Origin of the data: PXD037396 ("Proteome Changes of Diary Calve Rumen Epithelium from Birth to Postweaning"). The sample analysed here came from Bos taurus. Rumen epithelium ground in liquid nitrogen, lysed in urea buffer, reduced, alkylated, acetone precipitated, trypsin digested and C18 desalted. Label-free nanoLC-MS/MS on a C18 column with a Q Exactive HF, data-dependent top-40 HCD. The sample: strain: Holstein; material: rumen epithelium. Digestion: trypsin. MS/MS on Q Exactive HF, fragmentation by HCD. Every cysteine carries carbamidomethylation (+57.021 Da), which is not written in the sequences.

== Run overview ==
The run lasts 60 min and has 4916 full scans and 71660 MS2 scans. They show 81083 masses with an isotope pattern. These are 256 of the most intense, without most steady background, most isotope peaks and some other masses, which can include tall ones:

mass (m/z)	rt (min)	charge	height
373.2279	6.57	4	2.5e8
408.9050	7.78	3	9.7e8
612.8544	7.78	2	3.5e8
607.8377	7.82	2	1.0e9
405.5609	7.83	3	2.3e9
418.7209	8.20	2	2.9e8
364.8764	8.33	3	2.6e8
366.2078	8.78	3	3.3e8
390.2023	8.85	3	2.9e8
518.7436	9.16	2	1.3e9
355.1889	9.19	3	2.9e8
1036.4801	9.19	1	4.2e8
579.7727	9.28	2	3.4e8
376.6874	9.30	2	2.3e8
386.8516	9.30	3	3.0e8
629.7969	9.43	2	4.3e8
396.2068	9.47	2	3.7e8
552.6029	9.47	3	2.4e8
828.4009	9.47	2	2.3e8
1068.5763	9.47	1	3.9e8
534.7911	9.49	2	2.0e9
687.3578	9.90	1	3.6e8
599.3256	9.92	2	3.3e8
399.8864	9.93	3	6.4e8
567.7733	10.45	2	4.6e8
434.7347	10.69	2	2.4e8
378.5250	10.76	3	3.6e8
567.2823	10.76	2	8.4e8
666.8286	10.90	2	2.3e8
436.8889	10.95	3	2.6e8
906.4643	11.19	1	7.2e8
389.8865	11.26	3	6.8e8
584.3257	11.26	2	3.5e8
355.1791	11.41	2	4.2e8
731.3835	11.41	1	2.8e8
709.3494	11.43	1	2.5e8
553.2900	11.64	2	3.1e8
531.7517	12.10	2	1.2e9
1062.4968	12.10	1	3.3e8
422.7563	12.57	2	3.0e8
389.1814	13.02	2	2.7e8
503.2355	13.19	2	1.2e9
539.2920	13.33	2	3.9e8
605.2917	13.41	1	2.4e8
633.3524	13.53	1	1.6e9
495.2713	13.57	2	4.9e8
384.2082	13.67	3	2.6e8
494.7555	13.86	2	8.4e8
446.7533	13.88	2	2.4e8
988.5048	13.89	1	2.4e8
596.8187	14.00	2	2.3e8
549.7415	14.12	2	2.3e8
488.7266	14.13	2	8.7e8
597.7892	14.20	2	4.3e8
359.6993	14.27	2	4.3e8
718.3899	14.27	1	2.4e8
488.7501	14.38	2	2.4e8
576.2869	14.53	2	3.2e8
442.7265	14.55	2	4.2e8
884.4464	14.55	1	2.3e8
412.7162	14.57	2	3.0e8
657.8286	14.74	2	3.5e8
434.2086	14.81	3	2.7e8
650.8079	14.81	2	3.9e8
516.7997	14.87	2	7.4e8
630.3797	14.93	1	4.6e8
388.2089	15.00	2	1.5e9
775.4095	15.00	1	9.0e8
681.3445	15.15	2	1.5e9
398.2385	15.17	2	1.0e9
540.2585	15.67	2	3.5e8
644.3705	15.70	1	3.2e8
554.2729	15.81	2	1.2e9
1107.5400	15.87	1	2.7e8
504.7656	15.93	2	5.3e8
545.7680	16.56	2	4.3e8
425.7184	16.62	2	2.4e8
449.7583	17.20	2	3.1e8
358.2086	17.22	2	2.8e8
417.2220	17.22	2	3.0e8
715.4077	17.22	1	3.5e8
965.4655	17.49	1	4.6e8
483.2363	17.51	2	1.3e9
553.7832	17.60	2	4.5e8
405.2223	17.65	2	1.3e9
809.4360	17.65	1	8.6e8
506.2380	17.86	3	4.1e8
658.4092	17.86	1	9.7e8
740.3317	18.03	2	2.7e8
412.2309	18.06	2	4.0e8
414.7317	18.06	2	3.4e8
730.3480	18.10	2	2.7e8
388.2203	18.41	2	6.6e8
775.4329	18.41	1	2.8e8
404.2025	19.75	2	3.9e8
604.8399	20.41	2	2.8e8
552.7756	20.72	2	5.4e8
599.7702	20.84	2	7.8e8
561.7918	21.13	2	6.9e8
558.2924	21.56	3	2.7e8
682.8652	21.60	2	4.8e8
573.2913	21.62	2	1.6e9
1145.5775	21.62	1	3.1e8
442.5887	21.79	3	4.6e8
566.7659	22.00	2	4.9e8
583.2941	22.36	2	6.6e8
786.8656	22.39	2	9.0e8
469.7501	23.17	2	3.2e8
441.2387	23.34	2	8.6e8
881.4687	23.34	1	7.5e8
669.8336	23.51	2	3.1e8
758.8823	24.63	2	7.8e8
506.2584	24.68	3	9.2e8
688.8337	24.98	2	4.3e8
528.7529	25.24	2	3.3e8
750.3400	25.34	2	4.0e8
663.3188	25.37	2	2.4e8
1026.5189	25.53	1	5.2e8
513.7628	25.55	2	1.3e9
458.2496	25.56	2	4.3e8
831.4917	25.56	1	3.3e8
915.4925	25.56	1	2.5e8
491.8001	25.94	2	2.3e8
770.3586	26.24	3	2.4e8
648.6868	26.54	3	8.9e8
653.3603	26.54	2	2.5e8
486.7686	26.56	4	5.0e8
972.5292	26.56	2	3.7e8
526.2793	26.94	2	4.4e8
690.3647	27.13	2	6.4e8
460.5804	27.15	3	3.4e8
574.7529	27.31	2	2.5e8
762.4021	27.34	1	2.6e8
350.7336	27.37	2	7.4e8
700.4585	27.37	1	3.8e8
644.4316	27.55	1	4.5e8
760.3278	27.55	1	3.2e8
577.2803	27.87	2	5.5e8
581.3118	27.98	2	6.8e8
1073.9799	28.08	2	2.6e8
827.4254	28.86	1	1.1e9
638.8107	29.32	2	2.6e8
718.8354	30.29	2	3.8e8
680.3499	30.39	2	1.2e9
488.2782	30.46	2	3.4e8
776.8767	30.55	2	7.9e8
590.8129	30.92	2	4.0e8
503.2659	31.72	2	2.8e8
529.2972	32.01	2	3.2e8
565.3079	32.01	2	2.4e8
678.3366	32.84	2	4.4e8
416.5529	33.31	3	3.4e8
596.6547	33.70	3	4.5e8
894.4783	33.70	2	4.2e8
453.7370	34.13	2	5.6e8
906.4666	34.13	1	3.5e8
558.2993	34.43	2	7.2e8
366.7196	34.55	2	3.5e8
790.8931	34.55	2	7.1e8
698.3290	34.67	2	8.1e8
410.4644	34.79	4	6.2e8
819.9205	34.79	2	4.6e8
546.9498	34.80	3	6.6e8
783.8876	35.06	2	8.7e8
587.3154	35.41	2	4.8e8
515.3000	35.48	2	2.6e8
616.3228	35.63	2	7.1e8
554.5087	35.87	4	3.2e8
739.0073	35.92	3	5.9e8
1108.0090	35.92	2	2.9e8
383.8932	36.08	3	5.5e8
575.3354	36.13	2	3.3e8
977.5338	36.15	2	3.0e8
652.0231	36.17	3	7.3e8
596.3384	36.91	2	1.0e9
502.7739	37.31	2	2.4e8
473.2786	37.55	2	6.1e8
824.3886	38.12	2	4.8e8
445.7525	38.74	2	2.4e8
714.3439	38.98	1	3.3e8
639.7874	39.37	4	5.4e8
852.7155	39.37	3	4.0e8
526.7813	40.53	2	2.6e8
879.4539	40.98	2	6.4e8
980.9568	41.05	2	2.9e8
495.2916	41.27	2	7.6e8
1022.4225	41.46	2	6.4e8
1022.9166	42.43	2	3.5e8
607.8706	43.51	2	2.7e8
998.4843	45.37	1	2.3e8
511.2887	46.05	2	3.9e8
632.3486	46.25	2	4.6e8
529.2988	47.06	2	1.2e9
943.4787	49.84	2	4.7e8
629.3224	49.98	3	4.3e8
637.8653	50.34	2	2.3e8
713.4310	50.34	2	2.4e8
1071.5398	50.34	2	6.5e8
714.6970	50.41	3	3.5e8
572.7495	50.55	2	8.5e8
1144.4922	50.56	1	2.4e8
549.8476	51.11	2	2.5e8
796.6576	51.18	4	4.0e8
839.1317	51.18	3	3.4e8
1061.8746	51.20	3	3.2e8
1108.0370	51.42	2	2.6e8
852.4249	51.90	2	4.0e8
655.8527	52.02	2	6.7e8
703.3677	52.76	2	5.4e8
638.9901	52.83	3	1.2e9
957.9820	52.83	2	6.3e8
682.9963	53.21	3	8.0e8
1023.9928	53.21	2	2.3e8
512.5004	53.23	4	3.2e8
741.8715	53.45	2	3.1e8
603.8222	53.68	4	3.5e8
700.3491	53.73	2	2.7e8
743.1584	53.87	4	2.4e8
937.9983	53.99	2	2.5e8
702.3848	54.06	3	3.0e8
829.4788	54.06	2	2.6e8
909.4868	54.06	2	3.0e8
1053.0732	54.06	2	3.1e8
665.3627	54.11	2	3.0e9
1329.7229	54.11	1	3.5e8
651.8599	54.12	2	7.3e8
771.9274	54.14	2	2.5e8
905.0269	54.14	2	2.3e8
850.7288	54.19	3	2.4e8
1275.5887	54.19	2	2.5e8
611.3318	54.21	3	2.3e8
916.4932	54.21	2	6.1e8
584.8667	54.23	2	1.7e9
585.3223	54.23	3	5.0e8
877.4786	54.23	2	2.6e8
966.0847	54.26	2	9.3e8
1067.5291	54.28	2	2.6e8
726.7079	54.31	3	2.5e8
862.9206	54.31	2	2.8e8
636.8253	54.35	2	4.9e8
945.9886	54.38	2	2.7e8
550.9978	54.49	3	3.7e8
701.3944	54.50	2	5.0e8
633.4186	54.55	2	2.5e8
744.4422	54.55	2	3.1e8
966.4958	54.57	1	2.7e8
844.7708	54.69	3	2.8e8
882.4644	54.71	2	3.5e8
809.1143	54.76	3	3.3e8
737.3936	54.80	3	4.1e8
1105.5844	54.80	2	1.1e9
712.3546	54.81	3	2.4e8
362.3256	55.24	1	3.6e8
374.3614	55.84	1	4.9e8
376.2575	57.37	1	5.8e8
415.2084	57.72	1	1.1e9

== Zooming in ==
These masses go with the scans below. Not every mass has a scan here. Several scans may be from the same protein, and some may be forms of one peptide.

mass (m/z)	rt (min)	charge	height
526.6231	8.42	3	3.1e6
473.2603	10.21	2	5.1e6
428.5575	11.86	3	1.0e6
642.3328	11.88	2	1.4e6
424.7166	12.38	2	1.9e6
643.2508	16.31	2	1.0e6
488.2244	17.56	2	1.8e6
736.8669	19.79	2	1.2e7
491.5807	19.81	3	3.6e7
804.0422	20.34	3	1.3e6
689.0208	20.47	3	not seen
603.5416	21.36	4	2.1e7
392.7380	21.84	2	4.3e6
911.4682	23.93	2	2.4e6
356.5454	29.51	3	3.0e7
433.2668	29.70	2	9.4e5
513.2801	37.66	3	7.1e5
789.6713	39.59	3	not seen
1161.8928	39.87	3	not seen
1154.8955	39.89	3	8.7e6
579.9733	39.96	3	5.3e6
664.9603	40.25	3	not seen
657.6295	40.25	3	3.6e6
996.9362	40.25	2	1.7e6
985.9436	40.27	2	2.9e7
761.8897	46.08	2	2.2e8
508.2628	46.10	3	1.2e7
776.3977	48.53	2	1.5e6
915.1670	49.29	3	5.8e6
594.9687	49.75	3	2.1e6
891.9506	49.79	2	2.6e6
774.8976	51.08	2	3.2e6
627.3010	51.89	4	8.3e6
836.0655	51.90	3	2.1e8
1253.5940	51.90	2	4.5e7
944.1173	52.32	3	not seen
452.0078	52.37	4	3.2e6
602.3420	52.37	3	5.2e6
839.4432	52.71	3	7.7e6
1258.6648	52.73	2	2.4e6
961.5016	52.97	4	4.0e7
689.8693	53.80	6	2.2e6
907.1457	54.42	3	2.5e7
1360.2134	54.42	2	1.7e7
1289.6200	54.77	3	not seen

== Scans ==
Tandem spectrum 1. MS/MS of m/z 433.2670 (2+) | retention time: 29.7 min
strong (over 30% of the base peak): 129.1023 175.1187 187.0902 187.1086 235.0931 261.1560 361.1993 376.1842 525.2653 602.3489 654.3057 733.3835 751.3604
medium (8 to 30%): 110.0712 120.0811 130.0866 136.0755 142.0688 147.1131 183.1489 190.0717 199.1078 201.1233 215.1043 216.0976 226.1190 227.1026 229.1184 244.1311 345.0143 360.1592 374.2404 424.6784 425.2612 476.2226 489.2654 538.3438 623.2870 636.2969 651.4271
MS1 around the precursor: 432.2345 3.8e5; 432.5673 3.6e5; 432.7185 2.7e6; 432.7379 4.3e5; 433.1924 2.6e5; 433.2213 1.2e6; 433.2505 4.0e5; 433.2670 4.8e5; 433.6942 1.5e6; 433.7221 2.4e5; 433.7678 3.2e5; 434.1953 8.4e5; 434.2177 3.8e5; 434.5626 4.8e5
Matched peaks:
  175.1187 y(1)
  425.2612 y(3)
  538.3438 y(4)
  651.4271 y(5)
  215.1043 b(2)
  187.1086 a(2)
  110.0712 Imm-H
Potential peptides:
#1 DVLLHLR, 90%
Protein: Wolframin (WFS1, G3N348)

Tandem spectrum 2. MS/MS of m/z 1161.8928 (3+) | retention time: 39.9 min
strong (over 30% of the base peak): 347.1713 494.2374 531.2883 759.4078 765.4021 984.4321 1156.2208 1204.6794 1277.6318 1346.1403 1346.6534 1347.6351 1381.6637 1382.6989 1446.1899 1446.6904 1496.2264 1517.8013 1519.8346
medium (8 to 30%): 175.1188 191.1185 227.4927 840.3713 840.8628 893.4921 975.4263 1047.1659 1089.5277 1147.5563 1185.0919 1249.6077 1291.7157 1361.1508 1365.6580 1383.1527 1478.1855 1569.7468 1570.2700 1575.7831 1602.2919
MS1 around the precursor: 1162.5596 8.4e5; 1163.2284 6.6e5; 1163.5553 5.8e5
Matched peaks:
  175.1188 y(1)
  531.2883 y(5)
  765.4021 y(7)
  893.4921 y(8)
  1204.6794 y(11)
  1291.7157 y(12)
  1517.8013 y(14)
  759.4078 y(14)^2+
  1346.1403 y(24)^2+
  1381.6637 y(25)^2+
  1446.1899 y(26)^2+
  347.1713 b(3)
  494.2374 b(4)
  840.3713 b(15)^2+
  975.4263 b(17)-NH3^2+
  191.1185 a(2)
  1156.2208 precursor-NH3^3+
  1346.6534 y(24)^2+ isotope
  1446.6904 y(26)^2+ isotope
Potential peptides:
#1 AFQFVEAHGEVCPANWTPESPTIKPHPTASR, carrying a sodium ion in place of a proton (+21.982 Da) at an undetermined site, 40%
Protein: Thioredoxin-dependent peroxide reductase, mitochondrial (PRDX3, P35705), if the peptide is right

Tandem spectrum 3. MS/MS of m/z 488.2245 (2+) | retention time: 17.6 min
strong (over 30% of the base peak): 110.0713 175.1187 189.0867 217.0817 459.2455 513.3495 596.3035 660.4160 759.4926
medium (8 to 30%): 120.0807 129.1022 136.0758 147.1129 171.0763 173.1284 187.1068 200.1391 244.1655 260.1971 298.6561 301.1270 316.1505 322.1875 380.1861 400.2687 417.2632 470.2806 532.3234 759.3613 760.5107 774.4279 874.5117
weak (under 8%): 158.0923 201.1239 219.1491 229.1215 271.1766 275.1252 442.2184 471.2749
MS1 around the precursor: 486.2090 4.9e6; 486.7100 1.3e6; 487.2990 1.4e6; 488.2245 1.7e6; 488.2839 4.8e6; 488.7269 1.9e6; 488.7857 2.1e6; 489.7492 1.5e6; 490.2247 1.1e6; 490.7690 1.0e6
Matched peaks:
  175.1187 y(1)
  322.1875 y(2)
  459.2455 y(3)
  596.3035 y(4)
  298.6561 y(4)^2+
  759.3613 y(5)
  380.1861 y(5)^2+
  217.0817 b(2)
  158.0923 y(1)-NH3
  442.2184 y(3)-NH3
  189.0867 a(2)
  275.1252 internal HH
  301.1270 internal YH
  110.0713 Imm-H
  120.0807 Imm-F
  136.0758 Imm-Y
Potential peptides:
#1 SEYHHFR, 99%
Protein: Galectin (LGALS7, A0A3Q1MTP5)

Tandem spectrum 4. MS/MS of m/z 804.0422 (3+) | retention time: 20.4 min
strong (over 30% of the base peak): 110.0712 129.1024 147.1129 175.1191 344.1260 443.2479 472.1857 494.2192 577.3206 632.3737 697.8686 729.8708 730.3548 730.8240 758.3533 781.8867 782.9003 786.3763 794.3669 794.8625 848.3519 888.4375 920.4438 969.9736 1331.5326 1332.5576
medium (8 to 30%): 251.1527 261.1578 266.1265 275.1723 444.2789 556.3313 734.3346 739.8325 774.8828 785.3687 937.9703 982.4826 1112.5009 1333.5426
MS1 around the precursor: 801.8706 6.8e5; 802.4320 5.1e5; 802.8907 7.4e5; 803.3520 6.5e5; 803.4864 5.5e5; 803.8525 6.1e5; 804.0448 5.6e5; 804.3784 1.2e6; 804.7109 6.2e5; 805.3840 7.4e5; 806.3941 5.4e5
Matched peaks:
  147.1129 y(1)
  261.1578 y(2)
  729.8708 y(12)^2+
  920.4438 y(15)^2+
  969.9736 y(16)^2+
  344.1260 b(3)
  472.1857 b(4)
  129.1024 y(1)-H2O
  697.8686 y(12)-CH4SO^2+
  888.4375 y(15)-CH4SO^2+
  937.9703 y(16)-CH4SO^2+
  110.0712 Imm-H
Potential peptides:
#1 [Gln->pyro-Glu]-QTMQVDEHPRPQTTM[Oxidation]EQLNK, 90%
Protein: 3-ketoacyl-CoA thiolase, mitochondrial (ACAA2, Q3T0R7)

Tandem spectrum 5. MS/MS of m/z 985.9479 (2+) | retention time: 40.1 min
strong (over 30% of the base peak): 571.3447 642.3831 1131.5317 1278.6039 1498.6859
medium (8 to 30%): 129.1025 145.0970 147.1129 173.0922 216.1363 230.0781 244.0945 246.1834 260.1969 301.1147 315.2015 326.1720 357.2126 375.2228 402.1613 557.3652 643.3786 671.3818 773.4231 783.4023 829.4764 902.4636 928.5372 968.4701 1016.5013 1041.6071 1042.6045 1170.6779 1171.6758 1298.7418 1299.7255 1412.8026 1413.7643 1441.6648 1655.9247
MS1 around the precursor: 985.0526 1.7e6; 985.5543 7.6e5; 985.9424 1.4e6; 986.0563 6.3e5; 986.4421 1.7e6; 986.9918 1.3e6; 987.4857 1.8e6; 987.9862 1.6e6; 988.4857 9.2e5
Matched peaks:
  147.1129 y(1)
  246.1834 y(2)
  375.2228 y(3)
  571.3447 y(5)
  642.3831 y(6)
  773.4231 y(7)
  902.4636 y(8)
  1016.5013 y(9)
  1131.5317 y(10)
  1278.6039 y(11)
  1441.6648 y(12)
  1498.6859 y(13)
  173.0922 b(2)
  402.1613 b(4)
  129.1025 y(1)-H2O
  357.2126 y(3)-H2O
  145.0970 a(2)
  230.0781 internal ND
  244.0945 internal NE
  301.1147 internal AND
  326.1720 internal PVE
Potential peptides:
#1 TANDAGYFDNEMAPVEVK, 99%
Protein: 3-ketoacyl-CoA thiolase, mitochondrial (ACAA2, Q3T0R7)

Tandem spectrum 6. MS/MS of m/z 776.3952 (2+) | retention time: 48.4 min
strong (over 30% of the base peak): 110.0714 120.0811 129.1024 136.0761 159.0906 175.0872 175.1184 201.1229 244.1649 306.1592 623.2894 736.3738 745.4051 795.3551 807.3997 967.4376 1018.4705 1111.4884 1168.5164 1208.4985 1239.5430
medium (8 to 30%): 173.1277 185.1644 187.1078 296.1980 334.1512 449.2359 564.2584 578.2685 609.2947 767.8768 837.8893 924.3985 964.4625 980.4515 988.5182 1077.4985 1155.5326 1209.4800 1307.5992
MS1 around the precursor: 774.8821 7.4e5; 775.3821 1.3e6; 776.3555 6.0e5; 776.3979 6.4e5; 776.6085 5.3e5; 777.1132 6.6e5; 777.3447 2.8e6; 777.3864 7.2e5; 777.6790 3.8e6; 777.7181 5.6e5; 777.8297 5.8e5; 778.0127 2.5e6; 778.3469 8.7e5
Matched peaks:
  175.1184 y(1)
  745.4051 y(5)
  988.5182 y(7)
  449.2359 b(4)
  564.2584 b(5)
  807.3997 b(7)
  767.8768 precursor-NH3^2+
  120.0811 Imm-F
  136.0761 Imm-Y
Potential peptides:
#1 VVLDDKDYFLFR and a sodium ion in place of a proton (+21.982 Da), position not fixed by the fragments, 35%
Protein: 10 kDa heat shock protein, mitochondrial (HSPE1, P61603), if the peptide is right

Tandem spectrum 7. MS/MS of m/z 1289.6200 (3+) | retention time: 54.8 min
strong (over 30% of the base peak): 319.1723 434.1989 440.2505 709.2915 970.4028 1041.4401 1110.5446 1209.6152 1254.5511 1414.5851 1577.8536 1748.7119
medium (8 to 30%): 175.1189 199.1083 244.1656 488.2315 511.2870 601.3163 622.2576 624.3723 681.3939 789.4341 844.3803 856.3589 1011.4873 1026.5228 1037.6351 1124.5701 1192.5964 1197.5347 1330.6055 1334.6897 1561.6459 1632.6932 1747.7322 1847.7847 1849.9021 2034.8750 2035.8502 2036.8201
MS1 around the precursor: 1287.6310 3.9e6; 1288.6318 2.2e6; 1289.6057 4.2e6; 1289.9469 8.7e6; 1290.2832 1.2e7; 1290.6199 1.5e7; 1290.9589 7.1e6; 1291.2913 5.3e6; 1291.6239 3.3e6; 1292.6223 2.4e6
Matched peaks:
  175.1189 y(1)
  319.1723 y(3)
  434.1989 y(4)
  622.2576 y(6)
  709.2915 y(7)
  856.3589 y(8)
  970.4028 y(9)
  1041.4401 y(10)
  1197.5347 y(12)
  1254.5511 y(13)
  1414.5851 y(14)
  1561.6459 y(15)
  1632.6932 y(16)
  1747.7322 y(17)
  1110.5446 b(9)
  1209.6152 b(10)
  1192.5964 b(10)-NH3
  199.1083 internal PT
  440.2505 internal PTLQ
  511.2870 internal PTLQA
  624.3723 internal PTLQAL
Potential peptides:
#1 FKVEESYNLVPTLQALGMVDAFCGGVANFSGMN[Deamidated]GSR, 90%
Protein: Serpin domain-containing protein (LOC519132, A0AAA9SCI0)

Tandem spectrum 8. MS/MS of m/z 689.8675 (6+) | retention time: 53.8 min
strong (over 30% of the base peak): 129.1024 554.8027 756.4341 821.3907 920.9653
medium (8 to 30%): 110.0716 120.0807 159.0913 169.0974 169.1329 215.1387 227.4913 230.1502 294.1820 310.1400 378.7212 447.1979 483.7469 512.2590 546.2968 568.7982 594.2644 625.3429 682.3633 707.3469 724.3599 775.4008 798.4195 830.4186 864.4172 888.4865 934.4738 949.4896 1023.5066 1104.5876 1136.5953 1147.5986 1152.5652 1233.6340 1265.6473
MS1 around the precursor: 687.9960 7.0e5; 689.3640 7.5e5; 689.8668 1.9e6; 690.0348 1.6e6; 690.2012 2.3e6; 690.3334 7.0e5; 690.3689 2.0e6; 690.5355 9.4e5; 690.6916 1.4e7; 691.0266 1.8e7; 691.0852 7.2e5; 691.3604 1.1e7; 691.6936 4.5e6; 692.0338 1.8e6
Matched peaks:
  294.1820 y(2)
  1147.5986 y(10)
  215.1387 b(2)
  1152.5652 b(10)
  1265.6473 b(11)
  129.1024 y(1)-H2O
  110.0716 Imm-H
  120.0807 Imm-F
  159.0913 Imm-W
Potential peptides:
#1 ITWLAETEHALPVPAICVTYEHLITKPVLGKDEDFK, 60%
Protein: Bifunctional glutamate/proline--tRNA ligase (EPRS1, A0AAA9TMZ2), if the peptide is right

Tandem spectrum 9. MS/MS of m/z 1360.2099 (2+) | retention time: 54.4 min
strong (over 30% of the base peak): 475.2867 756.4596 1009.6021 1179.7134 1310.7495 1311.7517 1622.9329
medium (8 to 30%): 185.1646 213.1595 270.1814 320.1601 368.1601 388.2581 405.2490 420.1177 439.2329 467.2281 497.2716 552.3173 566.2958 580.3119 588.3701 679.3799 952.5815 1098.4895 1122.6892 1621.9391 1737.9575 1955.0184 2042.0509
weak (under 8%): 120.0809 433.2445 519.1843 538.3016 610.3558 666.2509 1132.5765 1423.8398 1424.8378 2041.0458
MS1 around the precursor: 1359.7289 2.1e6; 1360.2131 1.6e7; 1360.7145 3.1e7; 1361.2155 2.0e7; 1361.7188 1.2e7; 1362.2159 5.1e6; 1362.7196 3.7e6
Matched peaks:
  388.2581 y(4)
  475.2867 y(5)
  588.3701 y(6)
  756.4596 y(8)
  952.5815 y(10)
  1009.6021 y(11)
  1122.6892 y(12)
  1179.7134 y(13)
  1310.7495 y(14)
  1423.8398 y(15)
  1621.9391 y(17)
  2041.0458 y(21)
  213.1595 b(2)
  270.1814 b(3)
  433.2445 b(4)
  580.3119 b(5)
  679.3799 b(6)
  1098.4895 b(10)
  185.1646 a(2)
  405.2490 a(4)
  552.3173 a(5)
  320.1601 internal VGY
  368.1601 internal GYF
  420.1177 internal SGCD
  467.2281 internal VGYF
  497.2716 internal PAISGA
  120.0809 Imm-F
  1311.7517 y(14) isotope
  1424.8378 y(15) isotope
  1622.9329 y(17) isotope
Potential peptides:
#1 IVGYFVSGCDPTIMGIGPVPAISGALK, 99%
Protein: 3-ketoacyl-CoA thiolase, mitochondrial (ACAA2, Q3T0R7)

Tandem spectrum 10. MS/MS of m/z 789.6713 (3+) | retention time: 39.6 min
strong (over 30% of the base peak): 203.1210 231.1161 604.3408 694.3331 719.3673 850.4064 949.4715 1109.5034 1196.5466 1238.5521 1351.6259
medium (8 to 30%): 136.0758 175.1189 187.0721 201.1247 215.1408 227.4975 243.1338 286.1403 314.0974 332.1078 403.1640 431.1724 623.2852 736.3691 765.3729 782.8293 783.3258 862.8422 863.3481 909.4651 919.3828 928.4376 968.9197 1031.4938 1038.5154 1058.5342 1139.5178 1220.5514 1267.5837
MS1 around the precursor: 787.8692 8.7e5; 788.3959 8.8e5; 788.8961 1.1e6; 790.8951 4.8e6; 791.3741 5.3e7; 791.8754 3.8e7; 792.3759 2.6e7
Matched peaks:
  175.1189 y(1)
  694.3331 y(5)
  765.3729 y(6)
  782.8293 y(14)^2+
  862.8422 y(15)^2+
  919.3828 y(16)^2+
  968.9197 y(17)^2+
  332.1078 b(3)
  431.1724 b(4)
  314.0974 b(3)-H2O
  136.0758 Imm-Y
  783.3258 y(14)^2+ isotope
  863.3481 y(15)^2+ isotope
Potential peptides:
#1 DSEVVLCGGTESMSQAPYCVR and a sodium ion in place of a proton (+21.982 Da), position not fixed by the fragments, 40%
Protein: 3-ketoacyl-CoA thiolase, mitochondrial (ACAA2, Q3T0R7), if the peptide is right

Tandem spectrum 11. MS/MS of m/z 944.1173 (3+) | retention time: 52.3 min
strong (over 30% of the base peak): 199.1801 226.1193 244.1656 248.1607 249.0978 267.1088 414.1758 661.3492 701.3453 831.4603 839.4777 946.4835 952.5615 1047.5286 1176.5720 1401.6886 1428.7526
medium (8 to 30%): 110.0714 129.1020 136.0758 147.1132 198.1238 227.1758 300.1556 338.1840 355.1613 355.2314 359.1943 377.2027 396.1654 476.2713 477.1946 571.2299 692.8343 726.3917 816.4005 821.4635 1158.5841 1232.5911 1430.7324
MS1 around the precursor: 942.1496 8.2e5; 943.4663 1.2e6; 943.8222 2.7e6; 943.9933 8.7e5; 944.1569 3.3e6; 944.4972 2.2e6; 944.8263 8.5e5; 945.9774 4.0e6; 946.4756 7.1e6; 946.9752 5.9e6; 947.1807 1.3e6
Matched peaks:
  147.1132 y(1)
  244.1656 y(2)
  267.1088 b(2)
  414.1758 b(3)
  129.1020 y(1)-H2O
  816.4005 y(7)-NH3
  249.0978 b(2)-H2O
  396.1654 b(3)-H2O
  300.1556 internal VAE
  477.1946 internal AEFE
  110.0714 Imm-H
  136.0758 Imm-Y
Potential peptides:
#1 EHFLNYLTQCQYYHVAEFELPK with an M+1 precursor, 55%
Protein: a variant or close relative of Polypyrimidine tract-binding protein 3 (LOC534155, A0AAA9T1Y3), if the peptide is right

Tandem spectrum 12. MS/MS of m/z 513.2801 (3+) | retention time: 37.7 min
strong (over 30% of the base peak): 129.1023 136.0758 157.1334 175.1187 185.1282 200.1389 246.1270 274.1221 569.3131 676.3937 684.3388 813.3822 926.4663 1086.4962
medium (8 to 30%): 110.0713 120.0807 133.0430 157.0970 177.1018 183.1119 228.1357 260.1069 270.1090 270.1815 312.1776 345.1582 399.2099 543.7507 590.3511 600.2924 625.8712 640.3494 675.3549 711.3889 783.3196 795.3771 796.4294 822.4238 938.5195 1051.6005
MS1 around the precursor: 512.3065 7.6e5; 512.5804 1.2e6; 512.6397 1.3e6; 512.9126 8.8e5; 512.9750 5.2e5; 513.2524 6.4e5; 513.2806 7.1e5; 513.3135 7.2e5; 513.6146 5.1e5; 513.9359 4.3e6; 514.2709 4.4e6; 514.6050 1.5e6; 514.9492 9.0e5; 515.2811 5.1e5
Matched peaks:
  175.1187 y(1)
  640.3494 y(5)
  711.3889 y(6)
  938.5195 y(8)
  1051.6005 y(9)
  228.1357 b(2)
  200.1389 a(2)
  110.0713 Imm-H
Potential peptides:
#1 NLMQLNLAHNTLR, 99%
Protein: Prolargin (PRELP, Q9GKN8)
Another precursor seems to contribute: GVIALCIEDGSIHR (3+), giving b(2) 157.0970, b(3) 270.1815, y(2) 312.1776, y(5) 569.3131, y(6) 684.3388, y(7) 813.3822, y(8) 926.4663, y(9) 1086.4962

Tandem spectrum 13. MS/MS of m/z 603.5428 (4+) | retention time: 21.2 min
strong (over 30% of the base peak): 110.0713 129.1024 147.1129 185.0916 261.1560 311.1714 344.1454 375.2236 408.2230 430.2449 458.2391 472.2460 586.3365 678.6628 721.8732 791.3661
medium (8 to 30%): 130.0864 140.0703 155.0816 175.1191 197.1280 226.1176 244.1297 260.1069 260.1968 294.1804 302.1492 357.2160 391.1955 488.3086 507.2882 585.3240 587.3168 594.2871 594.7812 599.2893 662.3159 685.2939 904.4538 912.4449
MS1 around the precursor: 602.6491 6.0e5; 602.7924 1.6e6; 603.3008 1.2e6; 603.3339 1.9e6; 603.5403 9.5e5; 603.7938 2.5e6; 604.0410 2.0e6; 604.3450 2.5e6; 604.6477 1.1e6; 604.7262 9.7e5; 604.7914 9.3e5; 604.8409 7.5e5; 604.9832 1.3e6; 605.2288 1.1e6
Matched peaks:
  147.1129 y(1)
  261.1560 y(2)
  721.8732 y(12)^2+
  912.4449 y(15)^2+
  129.1024 y(1)-H2O
  130.0864 y(1)-NH3
  244.1297 y(2)-NH3
  357.2160 y(3)-NH3
  685.2939 b(6)-H2O
  599.2893 precursor-NH3^4+
  344.1454 internal VDE
  110.0713 Imm-H
Potential peptides:
#1 QTMQVDEHPRPQTTMEQLNK, 60%
Protein: 3-ketoacyl-CoA thiolase, mitochondrial (ACAA2, Q3T0R7), if the peptide is right

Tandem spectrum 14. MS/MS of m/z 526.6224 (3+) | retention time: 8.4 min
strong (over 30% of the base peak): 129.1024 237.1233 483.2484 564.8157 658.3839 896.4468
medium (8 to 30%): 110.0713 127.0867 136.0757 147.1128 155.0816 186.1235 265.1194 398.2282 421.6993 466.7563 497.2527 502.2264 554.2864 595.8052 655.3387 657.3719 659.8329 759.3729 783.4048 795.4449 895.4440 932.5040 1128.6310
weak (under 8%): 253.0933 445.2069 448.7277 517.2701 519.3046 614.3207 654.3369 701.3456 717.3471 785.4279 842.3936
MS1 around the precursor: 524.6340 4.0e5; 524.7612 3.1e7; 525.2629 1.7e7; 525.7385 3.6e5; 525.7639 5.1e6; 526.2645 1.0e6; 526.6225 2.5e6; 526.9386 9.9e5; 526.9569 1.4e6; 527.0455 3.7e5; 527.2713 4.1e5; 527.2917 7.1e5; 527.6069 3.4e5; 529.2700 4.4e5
Matched peaks:
  147.1128 y(1)
  1128.6310 y(10)
  564.8157 y(10)^2+
  186.1235 b(2)
  129.1024 y(1)-H2O
  136.0757 Imm-Y
Potential peptides:
#1 KGYTPLVETQLSNK, 25%
Protein: L-dopachrome tautomerase (DCT, Q95119), if the peptide is right

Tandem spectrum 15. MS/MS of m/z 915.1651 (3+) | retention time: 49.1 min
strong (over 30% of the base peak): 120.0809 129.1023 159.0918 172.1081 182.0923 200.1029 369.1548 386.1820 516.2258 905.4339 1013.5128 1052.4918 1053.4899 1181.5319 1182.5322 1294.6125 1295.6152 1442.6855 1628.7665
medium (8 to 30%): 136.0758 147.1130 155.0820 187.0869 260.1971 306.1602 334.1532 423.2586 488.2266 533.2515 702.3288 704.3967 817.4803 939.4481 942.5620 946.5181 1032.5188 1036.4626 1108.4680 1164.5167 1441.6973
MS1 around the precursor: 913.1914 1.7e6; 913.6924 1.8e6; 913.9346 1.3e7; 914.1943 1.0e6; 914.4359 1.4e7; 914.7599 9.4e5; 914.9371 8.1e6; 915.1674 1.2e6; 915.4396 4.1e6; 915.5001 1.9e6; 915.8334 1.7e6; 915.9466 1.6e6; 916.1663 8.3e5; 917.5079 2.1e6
Matched peaks:
  147.1130 y(1)
  423.2586 y(8)^2+
  942.5620 y(9)
  129.1023 y(1)-H2O
  159.0918 Imm-W
Potential peptides:
#1 VKEWVNQNHPVLLEDPVLSAISQK, 60%
#2 KCPALLQEMVNVICQLIIMARSR, 5%
Protein: Prostaglandin F synthase-like1 protein (PGFSL1, Q8HZ63), if the peptide is right

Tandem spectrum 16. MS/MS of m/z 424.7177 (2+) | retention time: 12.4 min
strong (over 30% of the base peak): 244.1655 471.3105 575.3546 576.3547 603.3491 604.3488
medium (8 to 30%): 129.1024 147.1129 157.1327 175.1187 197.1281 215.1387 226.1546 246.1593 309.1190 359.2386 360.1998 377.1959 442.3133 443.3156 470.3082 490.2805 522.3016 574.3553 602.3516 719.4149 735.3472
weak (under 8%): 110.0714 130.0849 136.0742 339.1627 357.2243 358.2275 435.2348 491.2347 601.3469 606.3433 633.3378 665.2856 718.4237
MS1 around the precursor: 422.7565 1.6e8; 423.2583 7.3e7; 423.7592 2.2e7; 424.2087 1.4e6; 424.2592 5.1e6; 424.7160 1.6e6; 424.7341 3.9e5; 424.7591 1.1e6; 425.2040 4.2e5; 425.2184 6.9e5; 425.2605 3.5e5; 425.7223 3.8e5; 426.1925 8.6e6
Matched peaks:
  175.1187 y(1)
  246.1593 y(2)
  359.2386 y(3)
  490.2805 y(4)
Potential peptides:
#1 KDDMLAR, 90%
Protein: LIM domain 7 (LMO7, A0A3Q1M7E1)

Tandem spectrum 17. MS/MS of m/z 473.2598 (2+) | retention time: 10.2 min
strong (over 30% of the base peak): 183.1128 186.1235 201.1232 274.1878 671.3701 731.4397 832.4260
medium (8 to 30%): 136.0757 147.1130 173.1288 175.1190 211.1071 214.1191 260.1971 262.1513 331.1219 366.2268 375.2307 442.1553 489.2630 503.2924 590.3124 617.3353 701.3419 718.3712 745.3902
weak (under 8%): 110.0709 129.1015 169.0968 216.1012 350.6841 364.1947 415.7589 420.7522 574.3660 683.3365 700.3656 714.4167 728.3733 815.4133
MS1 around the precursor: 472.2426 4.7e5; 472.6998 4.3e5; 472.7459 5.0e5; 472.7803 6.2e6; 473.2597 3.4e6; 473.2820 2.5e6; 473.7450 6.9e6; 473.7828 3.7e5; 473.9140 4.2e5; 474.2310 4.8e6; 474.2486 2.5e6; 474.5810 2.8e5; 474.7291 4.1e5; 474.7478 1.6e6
Matched peaks:
  175.1190 y(1)
  262.1513 y(2)
  375.2307 y(3)
  503.2924 y(4)
  617.3353 y(5)
  745.3902 y(6)
  832.4260 y(7)
  201.1232 b(2)
  728.3733 y(6)-NH3
  364.1947 y(6)-H2O^2+
  183.1128 b(2)-H2O
  173.1288 a(2)
Potential peptides:
#1 LSQNQISR, 99%
Protein: Prolargin (PRELP, Q9GKN8)

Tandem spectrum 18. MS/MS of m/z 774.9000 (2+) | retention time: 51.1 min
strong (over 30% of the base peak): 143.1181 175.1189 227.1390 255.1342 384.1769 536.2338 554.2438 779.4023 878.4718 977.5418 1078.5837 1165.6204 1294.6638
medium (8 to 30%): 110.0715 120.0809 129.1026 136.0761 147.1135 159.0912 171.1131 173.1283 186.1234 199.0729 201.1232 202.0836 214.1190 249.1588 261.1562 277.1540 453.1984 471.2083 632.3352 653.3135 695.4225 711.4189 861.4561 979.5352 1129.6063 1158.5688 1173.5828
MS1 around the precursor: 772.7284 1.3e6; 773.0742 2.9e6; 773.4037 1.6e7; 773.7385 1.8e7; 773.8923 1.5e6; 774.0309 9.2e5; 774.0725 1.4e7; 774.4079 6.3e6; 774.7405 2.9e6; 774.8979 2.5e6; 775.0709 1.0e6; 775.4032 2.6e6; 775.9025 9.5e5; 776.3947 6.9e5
Matched peaks:
  175.1189 y(1)
  632.3352 y(5)
  779.4023 y(6)
  878.4718 y(7)
  977.5418 y(8)
  1078.5837 y(9)
  1165.6204 y(10)
  1294.6638 y(11)
  255.1342 b(2)
  384.1769 b(3)
  471.2083 b(4)
  453.1984 b(4)-H2O
  554.2438 b(5)-H2O
  653.3135 b(6)-H2O
  227.1390 a(2)
  173.1283 internal TV-CO
  201.1232 internal TV
  120.0809 Imm-F
Potential peptides:
#1 [Delta:H(2)C(2)]-LDESTVVFNTLER, 90%
Protein: Galectin (LGALS7, A0A3Q1MTP5)

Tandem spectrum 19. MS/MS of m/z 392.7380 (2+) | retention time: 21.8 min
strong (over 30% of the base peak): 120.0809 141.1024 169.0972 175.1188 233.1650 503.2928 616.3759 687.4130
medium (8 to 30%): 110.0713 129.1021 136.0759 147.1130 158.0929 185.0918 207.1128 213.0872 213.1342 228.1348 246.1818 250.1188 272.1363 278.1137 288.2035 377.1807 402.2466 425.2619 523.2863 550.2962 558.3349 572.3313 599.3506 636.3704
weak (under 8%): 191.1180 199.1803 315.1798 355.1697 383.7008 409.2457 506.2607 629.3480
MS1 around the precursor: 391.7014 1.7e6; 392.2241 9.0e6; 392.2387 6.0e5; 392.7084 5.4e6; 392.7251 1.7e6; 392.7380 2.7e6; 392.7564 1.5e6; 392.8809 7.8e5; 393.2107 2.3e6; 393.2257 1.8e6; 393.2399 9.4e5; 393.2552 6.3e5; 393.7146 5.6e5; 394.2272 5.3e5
Matched peaks:
  175.1188 y(1)
  402.2466 y(3)
  503.2928 y(4)
  616.3759 y(5)
  687.4130 y(6)
  169.0972 b(2)
  158.0929 y(1)-NH3
  272.1363 y(2)-NH3
  599.3506 y(5)-NH3
  141.1024 a(2)
  228.1348 internal IN
Potential peptides:
#1 PAITINR, 99%
Protein: 3-ketoacyl-CoA thiolase, mitochondrial (ACAA2, Q3T0R7)

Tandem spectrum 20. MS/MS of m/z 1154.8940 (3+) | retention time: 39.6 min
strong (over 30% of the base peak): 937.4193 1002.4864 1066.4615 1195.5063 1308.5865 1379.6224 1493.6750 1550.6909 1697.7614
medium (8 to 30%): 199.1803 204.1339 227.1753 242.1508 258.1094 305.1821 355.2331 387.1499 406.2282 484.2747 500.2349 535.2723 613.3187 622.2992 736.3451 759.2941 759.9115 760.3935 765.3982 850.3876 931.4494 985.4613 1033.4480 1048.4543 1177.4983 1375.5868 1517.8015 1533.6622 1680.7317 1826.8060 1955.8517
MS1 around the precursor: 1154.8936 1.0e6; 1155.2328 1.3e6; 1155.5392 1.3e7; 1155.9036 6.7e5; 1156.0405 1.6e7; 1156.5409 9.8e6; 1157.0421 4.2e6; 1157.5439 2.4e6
Matched peaks:
  765.3982 y(7)
  1517.8015 y(14)
  1375.5868 b(12)
  1826.8060 b(16)-NH3
Potential peptides:
#1 AFQFVEAHGEVCPANWTPESPTIKPHPTASR with an M+1 precursor, 35%
Protein: Thioredoxin-dependent peroxide reductase, mitochondrial (PRDX3, P35705), if the peptide is right

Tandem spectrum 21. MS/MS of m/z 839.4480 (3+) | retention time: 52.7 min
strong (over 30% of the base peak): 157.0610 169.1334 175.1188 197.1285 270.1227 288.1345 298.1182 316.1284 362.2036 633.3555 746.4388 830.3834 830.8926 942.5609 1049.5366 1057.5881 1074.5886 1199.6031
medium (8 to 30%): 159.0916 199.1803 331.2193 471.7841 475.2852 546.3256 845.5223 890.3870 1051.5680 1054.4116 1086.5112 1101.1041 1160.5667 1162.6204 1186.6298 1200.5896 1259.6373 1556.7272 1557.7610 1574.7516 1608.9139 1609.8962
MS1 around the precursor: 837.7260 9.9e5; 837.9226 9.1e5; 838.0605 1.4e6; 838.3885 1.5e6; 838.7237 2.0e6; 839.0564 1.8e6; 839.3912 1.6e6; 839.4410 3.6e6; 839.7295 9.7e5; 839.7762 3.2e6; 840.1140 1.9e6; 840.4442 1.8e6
Matched peaks:
  362.2036 y(3)
  475.2852 y(4)
  546.3256 y(5)
  633.3555 y(6)
  746.4388 y(7)
  942.5609 y(9)
  471.7841 y(9)^2+
  1057.5881 y(10)
  1186.6298 y(11)
  1608.9139 y(15)
  1051.5680 y(19)^2+
  1101.1041 y(20)^2+
  316.1284 b(2)
  1574.7516 b(13)
  298.1182 b(2)-H2O
  890.3870 b(7)-H2O
  1086.5112 b(9)-H2O
  1199.6031 b(10)-H2O
  1200.5896 b(10)-NH3
  288.1345 a(2)
  169.1334 internal PV-CO
  197.1285 internal PV
  159.0916 Imm-W
Potential peptides:
#1 EWVNQNHPVLLEDPVLSAISQK, 99%
Protein: Prostaglandin F synthase-like1 protein (PGFSL1, Q8HZ63)

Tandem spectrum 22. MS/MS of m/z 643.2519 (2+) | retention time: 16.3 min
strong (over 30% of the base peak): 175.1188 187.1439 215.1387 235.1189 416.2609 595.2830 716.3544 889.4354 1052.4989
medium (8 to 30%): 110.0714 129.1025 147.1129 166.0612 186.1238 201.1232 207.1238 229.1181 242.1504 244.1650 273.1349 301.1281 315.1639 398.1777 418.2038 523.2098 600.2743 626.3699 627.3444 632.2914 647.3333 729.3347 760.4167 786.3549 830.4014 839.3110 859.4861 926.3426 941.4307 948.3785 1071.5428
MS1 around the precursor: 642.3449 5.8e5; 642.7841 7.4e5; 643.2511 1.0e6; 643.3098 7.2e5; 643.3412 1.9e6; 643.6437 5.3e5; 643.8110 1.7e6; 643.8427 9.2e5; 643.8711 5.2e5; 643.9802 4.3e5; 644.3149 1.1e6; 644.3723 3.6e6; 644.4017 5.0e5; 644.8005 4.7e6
Matched peaks:
  175.1188 y(1)
  523.2098 y(4)
  839.3110 y(7)
  926.3426 y(8)
  229.1181 b(2)
  201.1232 a(2)
Potential peptides:
#1 IDMSSNN[Deamidated]GCMR, 80%
#2 IDMSSN[Deamidated]NGCMR, 5%
Protein: Bifunctional glutamate/proline--tRNA ligase (EPRS1, A0AAA9TMZ2)

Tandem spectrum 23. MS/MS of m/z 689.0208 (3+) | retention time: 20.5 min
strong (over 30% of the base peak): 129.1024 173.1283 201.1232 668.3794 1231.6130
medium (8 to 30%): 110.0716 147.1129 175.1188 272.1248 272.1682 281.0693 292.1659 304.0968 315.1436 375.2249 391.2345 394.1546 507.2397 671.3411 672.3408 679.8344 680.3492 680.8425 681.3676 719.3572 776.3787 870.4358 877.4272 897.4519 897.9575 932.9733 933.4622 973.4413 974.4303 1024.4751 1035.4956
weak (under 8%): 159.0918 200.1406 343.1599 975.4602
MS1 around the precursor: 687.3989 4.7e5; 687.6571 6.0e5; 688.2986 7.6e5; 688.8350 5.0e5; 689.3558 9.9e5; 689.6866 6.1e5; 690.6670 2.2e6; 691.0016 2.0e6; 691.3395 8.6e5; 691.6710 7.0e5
Matched peaks:
  147.1129 y(1)
  719.3572 y(6)
  776.3787 y(7)
  877.4272 y(8)
  1035.4956 y(10)
  1231.6130 y(12)
  897.4519 y(17)^2+
  932.9733 y(18)^2+
  201.1232 b(2)
  129.1024 y(1)-H2O
  173.1283 a(2)
  272.1248 internal GVD
  292.1659 internal YK
  343.1599 internal AGVD
  897.9575 y(17)^2+ isotope
Potential peptides:
#1 SLAGVDYKPVSATGAEEKDK, 90%
Protein: Bifunctional glutamate/proline--tRNA ligase (EPRS1, A0AAA9TMZ2)

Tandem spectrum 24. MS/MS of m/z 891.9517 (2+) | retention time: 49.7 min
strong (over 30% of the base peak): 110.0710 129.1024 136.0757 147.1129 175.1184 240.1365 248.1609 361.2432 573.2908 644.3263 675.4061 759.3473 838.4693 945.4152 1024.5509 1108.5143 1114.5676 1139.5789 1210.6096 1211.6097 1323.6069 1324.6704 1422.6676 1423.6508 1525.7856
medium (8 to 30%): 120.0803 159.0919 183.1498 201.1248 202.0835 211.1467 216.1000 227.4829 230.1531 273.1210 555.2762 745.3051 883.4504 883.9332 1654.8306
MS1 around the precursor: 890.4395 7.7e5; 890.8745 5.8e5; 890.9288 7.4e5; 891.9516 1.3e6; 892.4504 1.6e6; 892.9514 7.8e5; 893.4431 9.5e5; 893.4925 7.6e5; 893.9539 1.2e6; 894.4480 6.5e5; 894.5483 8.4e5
Matched peaks:
  147.1129 y(1)
  248.1609 y(2)
  361.2432 y(3)
  675.4061 y(6)
  838.4693 y(7)
  1024.5509 y(8)
  1139.5789 y(9)
  1210.6096 y(10)
  573.2908 b(5)
  644.3263 b(6)
  759.3473 b(7)
  1108.5143 b(9)
  1323.6069 b(11)
  1422.6676 b(12)
  129.1024 y(1)-H2O
  240.1365 b(2)-H2O
  555.2762 b(5)-H2O
  230.1531 a(2)
  883.4504 precursor-NH3^2+
  201.1248 internal SL
  216.1000 internal SQ
  136.0757 Imm-Y
  159.0919 Imm-W
  1211.6097 y(10) isotope
Potential peptides:
#1 KEDSLADWYSQVITK, 99%
Protein: Bifunctional glutamate/proline--tRNA ligase (EPRS1, A0AAA9TMZ2)

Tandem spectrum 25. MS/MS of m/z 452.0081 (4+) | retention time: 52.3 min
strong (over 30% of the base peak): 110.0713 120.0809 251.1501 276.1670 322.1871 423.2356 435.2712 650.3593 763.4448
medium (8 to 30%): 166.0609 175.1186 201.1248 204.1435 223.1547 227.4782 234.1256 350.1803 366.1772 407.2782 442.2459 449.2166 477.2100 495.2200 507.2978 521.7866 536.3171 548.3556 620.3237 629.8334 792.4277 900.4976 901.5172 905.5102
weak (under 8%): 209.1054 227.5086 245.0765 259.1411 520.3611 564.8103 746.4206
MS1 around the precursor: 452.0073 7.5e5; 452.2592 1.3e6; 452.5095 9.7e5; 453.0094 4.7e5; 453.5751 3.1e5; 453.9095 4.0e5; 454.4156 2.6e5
Matched peaks:
  175.1186 y(1)
  276.1670 y(2)
  423.2356 y(3)
  536.3171 y(4)
  650.3593 y(5)
  763.4448 y(6)
  900.4976 y(7)
  507.2978 y(8)^2+
  564.8103 y(9)^2+
  251.1501 b(2)
  322.1871 b(3)
  435.2712 b(4)
  548.3556 b(5)
  792.4277 b(7)
  905.5102 b(8)
  521.7866 b(9)^2+
  259.1411 y(2)-NH3
  746.4206 y(6)-NH3
  442.2459 y(7)-NH3^2+
  620.3237 y(10)-H2O^2+
  223.1547 a(2)
  407.2782 a(4)
  520.3611 a(5)
  209.1054 internal HA
  245.0765 internal ED
  366.1772 internal DIH
  495.2200 internal EDIH
  110.0713 Imm-H
  120.0809 Imm-F
Potential peptides:
#1 LHAILEDIHINLFTR, 99%
Protein: Bifunctional glutamate/proline--tRNA ligase (EPRS1, A0AAA9TMZ2)

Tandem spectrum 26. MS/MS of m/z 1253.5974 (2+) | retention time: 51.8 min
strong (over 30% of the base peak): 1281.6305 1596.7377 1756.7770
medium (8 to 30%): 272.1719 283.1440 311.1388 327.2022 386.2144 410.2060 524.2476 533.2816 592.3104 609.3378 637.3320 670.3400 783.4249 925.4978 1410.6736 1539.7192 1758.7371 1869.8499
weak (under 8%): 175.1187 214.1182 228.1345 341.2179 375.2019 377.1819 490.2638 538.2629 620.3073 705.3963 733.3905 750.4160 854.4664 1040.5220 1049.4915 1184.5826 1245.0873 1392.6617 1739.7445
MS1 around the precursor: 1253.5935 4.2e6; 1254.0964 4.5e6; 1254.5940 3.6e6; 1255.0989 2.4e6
Matched peaks:
  175.1187 y(1)
  272.1719 y(2)
  386.2144 y(3)
  533.2816 y(4)
  670.3400 y(5)
  783.4249 y(6)
  854.4664 y(7)
  925.4978 y(8)
  1040.5220 y(9)
  1184.5826 y(11)
  1281.6305 y(12)
  1410.6736 y(13)
  1539.7192 y(14)
  1596.7377 y(15)
  1756.7770 y(16)
  1869.8499 y(17)
  311.1388 b(2)
  410.2060 b(3)
  524.2476 b(4)
  637.3320 b(5)
  750.4160 b(6)
  1392.6617 y(13)-H2O
  1739.7445 y(16)-NH3
  620.3073 b(5)-NH3
  733.3905 b(6)-NH3
  283.1440 a(2)
  609.3378 a(5)
  1245.0873 precursor-NH3^2+
  214.1182 internal VN
  228.1345 internal NL
  327.2022 internal VNL
  341.2179 internal NLL
  377.1819 internal YVN
  490.2638 internal YVNL
Potential peptides:
#1 FYVNLLCGEEPGSDAALHFNPR, 99%
Protein: Galectin (LGALS7, A0A3Q1MTP5)

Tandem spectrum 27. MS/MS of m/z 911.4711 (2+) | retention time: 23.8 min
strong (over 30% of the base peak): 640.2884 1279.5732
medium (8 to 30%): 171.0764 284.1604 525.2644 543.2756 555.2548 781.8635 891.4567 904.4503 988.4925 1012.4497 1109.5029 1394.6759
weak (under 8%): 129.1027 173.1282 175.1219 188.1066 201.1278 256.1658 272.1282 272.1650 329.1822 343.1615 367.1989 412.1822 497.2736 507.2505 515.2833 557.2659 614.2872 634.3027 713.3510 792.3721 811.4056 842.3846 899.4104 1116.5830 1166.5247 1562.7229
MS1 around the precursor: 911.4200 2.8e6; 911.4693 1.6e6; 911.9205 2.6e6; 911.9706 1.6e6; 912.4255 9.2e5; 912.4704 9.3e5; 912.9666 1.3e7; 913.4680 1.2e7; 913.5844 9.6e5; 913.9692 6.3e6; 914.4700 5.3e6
Compared with scan 23, this peptide measures about 243.11 Da lighter. Moved by the same mass, divided by the ion's charge: that scan's y(8) to 634.3027 (y(6) here), y(10) to 792.3721 (y(8) here), y(12) to 988.4925 (y(10) here), y(18)^2+ to 811.4056 (y(16)^2+ here).
Matched peaks:
  634.3027 y(6)
  792.3721 y(8)
  988.4925 y(10)
  1116.5830 y(11)
  1394.6759 y(13)
  811.4056 y(16)^2+
  329.1822 b(4)
  543.2756 b(6)
  129.1027 y(1)-H2O
  525.2644 b(6)-H2O
  173.1282 a(2)
  515.2833 a(6)
  284.1604 internal PVS
  343.1615 internal AGVD
Potential peptides:
#1 SLAGVDYKPVSATGAEEK, 99%
Protein: Bifunctional glutamate/proline--tRNA ligase (EPRS1, A0AAA9TMZ2)

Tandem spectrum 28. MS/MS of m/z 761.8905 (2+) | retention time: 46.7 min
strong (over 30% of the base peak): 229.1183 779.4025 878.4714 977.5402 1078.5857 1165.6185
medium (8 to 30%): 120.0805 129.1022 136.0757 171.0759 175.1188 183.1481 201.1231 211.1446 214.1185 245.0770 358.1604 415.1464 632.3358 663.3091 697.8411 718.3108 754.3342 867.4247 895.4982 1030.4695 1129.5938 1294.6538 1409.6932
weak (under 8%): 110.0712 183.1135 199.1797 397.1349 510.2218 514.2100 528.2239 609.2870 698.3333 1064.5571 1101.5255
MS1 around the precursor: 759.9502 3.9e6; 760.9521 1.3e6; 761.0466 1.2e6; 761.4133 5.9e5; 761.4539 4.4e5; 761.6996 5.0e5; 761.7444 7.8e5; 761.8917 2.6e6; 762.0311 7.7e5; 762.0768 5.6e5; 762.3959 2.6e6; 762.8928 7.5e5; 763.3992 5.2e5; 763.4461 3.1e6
Compared with scan 18, this peptide measures about 26.02 Da lighter. Recurring here: scan 18's y(1), y(5), y(6), y(7), y(8), y(9), y(10) and y(11). Moved by the same mass: that scan's b(2) to 229.1183, b(3) to 358.1604.
Matched peaks:
  175.1188 y(1)
  632.3358 y(5)
  779.4025 y(6)
  878.4714 y(7)
  977.5402 y(8)
  1078.5857 y(9)
  1165.6185 y(10)
  1294.6538 y(11)
  1409.6932 y(12)
  229.1183 b(2)
  358.1604 b(3)
  528.2239 b(5)-H2O
  201.1231 a(2)
  245.0770 internal DE
  120.0805 Imm-F
Potential peptides:
#1 LDESTVVFNTLER, 99%
Protein: Galectin (LGALS7, A0A3Q1MTP5)

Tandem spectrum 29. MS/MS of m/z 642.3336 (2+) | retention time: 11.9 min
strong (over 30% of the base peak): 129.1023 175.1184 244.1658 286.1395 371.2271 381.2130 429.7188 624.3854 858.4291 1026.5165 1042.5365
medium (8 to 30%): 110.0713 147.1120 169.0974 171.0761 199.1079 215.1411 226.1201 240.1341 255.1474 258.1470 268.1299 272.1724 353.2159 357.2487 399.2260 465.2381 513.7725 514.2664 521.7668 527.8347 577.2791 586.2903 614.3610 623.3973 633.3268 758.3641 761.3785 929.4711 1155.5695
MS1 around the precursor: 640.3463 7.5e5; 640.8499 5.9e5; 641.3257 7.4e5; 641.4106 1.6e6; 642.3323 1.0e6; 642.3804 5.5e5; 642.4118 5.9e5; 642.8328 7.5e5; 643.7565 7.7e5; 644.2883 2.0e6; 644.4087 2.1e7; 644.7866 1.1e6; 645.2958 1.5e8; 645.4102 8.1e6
Matched peaks:
  175.1184 y(1)
  761.3785 y(7)
  858.4291 y(8)
  429.7188 y(8)^2+
  929.4711 y(9)
  465.2381 y(9)^2+
  1026.5165 y(10)
  513.7725 y(10)^2+
  1155.5695 y(11)
  258.1470 b(2)
  240.1341 b(2)-H2O
  633.3268 precursor-H2O^2+
Potential peptides:
#1 KEPAPSGAELER, 99%
Protein: LIM domain 7 (LMO7, A0A3Q1M7E1)

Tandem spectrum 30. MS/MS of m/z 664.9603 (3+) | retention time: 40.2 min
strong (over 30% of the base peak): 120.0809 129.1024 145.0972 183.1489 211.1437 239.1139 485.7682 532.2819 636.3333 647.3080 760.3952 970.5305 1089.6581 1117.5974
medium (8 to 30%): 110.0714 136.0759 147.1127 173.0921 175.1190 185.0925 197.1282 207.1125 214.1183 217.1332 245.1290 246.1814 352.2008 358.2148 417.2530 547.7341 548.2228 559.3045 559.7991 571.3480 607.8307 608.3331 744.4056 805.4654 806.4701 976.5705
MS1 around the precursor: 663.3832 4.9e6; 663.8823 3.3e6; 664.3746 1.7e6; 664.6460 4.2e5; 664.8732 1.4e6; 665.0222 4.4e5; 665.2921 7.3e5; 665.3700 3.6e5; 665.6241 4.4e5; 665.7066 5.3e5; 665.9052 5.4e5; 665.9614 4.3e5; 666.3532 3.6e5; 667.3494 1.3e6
Matched peaks:
  147.1127 y(1)
  246.1814 y(2)
  571.3480 y(5)
  173.0921 b(2)
  129.1024 y(1)-H2O
  145.0972 a(2)
  120.0809 Imm-F
  136.0759 Imm-Y
Potential peptides:
#1 TANDAGYFDNEMAPVEVK + a sodium ion in place of a proton (+21.982 Da) (site open), 40%
Protein: 3-ketoacyl-CoA thiolase, mitochondrial (ACAA2, Q3T0R7), if the peptide is right

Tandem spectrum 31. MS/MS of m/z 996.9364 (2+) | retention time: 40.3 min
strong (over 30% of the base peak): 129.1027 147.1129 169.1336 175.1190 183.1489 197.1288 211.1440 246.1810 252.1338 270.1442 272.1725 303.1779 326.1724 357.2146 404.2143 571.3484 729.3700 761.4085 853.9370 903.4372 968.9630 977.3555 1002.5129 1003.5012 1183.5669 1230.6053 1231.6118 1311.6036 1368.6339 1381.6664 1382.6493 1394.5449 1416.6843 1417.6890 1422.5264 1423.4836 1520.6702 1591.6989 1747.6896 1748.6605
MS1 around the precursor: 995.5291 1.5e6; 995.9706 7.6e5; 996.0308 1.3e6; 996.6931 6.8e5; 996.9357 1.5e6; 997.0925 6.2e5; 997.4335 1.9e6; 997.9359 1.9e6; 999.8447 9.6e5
Matched peaks:
  147.1129 y(1)
  246.1810 y(2)
  571.3484 y(5)
  1520.6702 y(13)
  1591.6989 y(14)
  1422.5264 b(13)
  1747.6896 b(16)
  129.1027 y(1)-H2O
  357.2146 y(3)-H2O
  326.1724 internal PVE
Potential peptides:
#1 TANDAGYFDNEMAPVEVK, carrying a sodium ion in place of a proton (+21.982 Da) at an undetermined site, 40%
Protein: 3-ketoacyl-CoA thiolase, mitochondrial (ACAA2, Q3T0R7), if the peptide is right

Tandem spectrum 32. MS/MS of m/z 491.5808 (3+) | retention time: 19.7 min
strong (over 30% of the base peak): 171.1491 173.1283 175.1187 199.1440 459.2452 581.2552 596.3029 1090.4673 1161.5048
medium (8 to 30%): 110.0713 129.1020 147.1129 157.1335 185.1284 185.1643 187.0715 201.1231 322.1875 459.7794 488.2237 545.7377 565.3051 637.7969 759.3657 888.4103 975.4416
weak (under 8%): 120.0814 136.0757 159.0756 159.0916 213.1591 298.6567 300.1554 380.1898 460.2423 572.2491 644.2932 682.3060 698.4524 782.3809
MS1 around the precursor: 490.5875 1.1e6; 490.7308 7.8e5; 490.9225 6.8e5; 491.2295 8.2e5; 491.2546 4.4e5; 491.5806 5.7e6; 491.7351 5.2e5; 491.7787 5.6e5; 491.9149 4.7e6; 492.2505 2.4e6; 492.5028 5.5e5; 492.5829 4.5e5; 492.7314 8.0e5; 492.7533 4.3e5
Against scan 3, this peptide measures about 497.29 Da heavier. The peaks in common include that scan's y(1), y(2), y(3), y(4), y(4)^2+, y(5) and y(5)^2+.
Matched peaks:
  175.1187 y(1)
  322.1875 y(2)
  459.2452 y(3)
  596.3029 y(4)
  298.6567 y(4)^2+
  759.3657 y(5)
  380.1898 y(5)^2+
  888.4103 y(6)
  975.4416 y(7)
  488.2237 y(7)^2+
  1090.4673 y(8)
  545.7377 y(8)^2+
  1161.5048 y(9)
  581.2552 y(9)^2+
  637.7969 y(10)^2+
  199.1440 b(2)
  572.2491 y(9)-H2O^2+
  171.1491 a(2)
  157.1335 internal IA-CO
  159.0756 internal AD-CO
  185.1284 internal IA
  185.1643 internal VI-CO
  187.0715 internal AD
  213.1591 internal VI
  300.1554 internal IAD
  110.0713 Imm-H
  120.0814 Imm-F
  136.0757 Imm-Y
Potential peptides:
#1 VVIADSEYHHFR, 99%
Protein: a variant or close relative of Galectin (LGALS7, A0A3Q1MTP5)

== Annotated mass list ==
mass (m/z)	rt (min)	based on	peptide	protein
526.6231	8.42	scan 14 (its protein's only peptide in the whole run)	KGYTPLVETQLSNK (only a guess)	DCT, if the peptide is right (rests on one peptide)
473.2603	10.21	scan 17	LSQNQISR	PRELP
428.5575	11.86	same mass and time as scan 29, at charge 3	KEPAPSGAELER	LMO7
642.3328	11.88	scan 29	KEPAPSGAELER	LMO7
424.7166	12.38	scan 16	KDDMLAR	LMO7
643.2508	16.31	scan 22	IDMSSNN[Deamidated]GCMR (site uncertain)	EPRS1
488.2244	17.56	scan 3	SEYHHFR	LGALS7
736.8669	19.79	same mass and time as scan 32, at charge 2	VVIADSEYHHFR	a variant or close relative of LGALS7
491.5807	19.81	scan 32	VVIADSEYHHFR	a variant or close relative of LGALS7
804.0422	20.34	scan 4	[Gln->pyro-Glu]-QTMQVDEHPRPQTTM[Oxidation]EQLNK	ACAA2
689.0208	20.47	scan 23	SLAGVDYKPVSATGAEEKDK	EPRS1
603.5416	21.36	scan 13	QTMQVDEHPRPQTTMEQLNK (uncertain)	ACAA2, if the peptide is right
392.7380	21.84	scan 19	PAITINR	ACAA2
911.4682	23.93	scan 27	SLAGVDYKPVSATGAEEK	EPRS1
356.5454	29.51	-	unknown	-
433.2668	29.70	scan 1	DVLLHLR	WFS1
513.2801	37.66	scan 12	NLMQLNLAHNTLR	PRELP
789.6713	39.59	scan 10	DSEVVLCGGTESMSQAPYCVR, carrying a sodium ion in place of a proton (+21.982 Da) at an undetermined site (only a guess)	ACAA2, if the peptide is right
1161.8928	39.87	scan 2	AFQFVEAHGEVCPANWTPESPTIKPHPTASR with a sodium ion in place of a proton (+21.982 Da) (unlocalised) (only a guess)	PRDX3, if the peptide is right
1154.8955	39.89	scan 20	AFQFVEAHGEVCPANWTPESPTIKPHPTASR with an M+1 precursor (only a guess)	PRDX3, if the peptide is right
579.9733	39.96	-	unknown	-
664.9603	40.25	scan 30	TANDAGYFDNEMAPVEVK + a sodium ion in place of a proton (+21.982 Da) (site open) (only a guess)	ACAA2, if the peptide is right
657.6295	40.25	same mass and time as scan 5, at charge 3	TANDAGYFDNEMAPVEVK	ACAA2
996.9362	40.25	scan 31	TANDAGYFDNEMAPVEVK + a sodium ion in place of a proton (+21.982 Da) (site open) (only a guess)	ACAA2, if the peptide is right
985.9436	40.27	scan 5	TANDAGYFDNEMAPVEVK	ACAA2
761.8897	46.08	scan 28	LDESTVVFNTLER	LGALS7
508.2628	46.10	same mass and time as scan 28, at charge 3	LDESTVVFNTLER	LGALS7
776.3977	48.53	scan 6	VVLDDKDYFLFR with a sodium ion in place of a proton (+21.982 Da) (unlocalised) (only a guess)	HSPE1, if the peptide is right
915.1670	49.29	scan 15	VKEWVNQNHPVLLEDPVLSAISQK (uncertain)	PGFSL1, if the peptide is right
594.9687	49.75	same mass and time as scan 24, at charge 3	KEDSLADWYSQVITK	EPRS1
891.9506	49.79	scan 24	KEDSLADWYSQVITK	EPRS1
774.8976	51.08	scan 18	[Delta:H(2)C(2)]-LDESTVVFNTLER	LGALS7
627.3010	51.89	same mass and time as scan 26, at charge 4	FYVNLLCGEEPGSDAALHFNPR	LGALS7
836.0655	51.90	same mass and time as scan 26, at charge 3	FYVNLLCGEEPGSDAALHFNPR	LGALS7
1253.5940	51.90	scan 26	FYVNLLCGEEPGSDAALHFNPR	LGALS7
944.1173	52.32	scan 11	EHFLNYLTQCQYYHVAEFELPK with an M+1 precursor (uncertain)	a variant or close relative of Polypyrimidine tract-binding protein 3 (A0AAA9T1Y3), if the peptide is right
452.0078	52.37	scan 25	LHAILEDIHINLFTR	EPRS1
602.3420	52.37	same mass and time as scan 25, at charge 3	LHAILEDIHINLFTR	EPRS1
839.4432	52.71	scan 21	EWVNQNHPVLLEDPVLSAISQK	PGFSL1
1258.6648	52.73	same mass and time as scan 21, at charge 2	EWVNQNHPVLLEDPVLSAISQK	PGFSL1
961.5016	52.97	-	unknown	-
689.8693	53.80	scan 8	ITWLAETEHALPVPAICVTYEHLITKPVLGKDEDFK (uncertain)	EPRS1, if the peptide is right
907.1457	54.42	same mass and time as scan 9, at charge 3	IVGYFVSGCDPTIMGIGPVPAISGALK	ACAA2
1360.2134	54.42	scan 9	IVGYFVSGCDPTIMGIGPVPAISGALK	ACAA2
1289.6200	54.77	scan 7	FKVEESYNLVPTLQALGMVDAFCGGVANFSGMN[Deamidated]GSR	Serpin domain-containing protein (A0AAA9SCI0)

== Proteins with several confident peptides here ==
- Scans 3, 18, 26, 28 and 32: 4 peptides of Galectin (LGALS7, A0A3Q1MTP5) or of its close relatives.
- Scans 4, 5, 9 and 19: 4 peptides of 3-ketoacyl-CoA thiolase, mitochondrial (ACAA2, Q3T0R7). These scans cover residues 84-90, 192-209, 215-234 and 279-305 of its 397 residues. Scans 10, 13, 30 and 31 may belong here too.
- Scans 12 and 17: 2 peptides of Prolargin (PRELP, Q9GKN8). These scans cover residues 177-184 and 221-233 of its 381 residues.
- Scans 16 and 29: 2 peptides of LIM domain 7 (LMO7, A0A3Q1M7E1). These scans cover residues 726-732 and 1560-1571 of its 1781 residues.
- Scans 22, 23, 24, 25 and 27: 5 peptides of Bifunctional glutamate/proline--tRNA ligase (EPRS1, A0AAA9TMZ2). These scans cover residues 342-352, 950-969, 1026-1040 and 1407-1421 of its 1518 residues. Scan 8 may belong here too.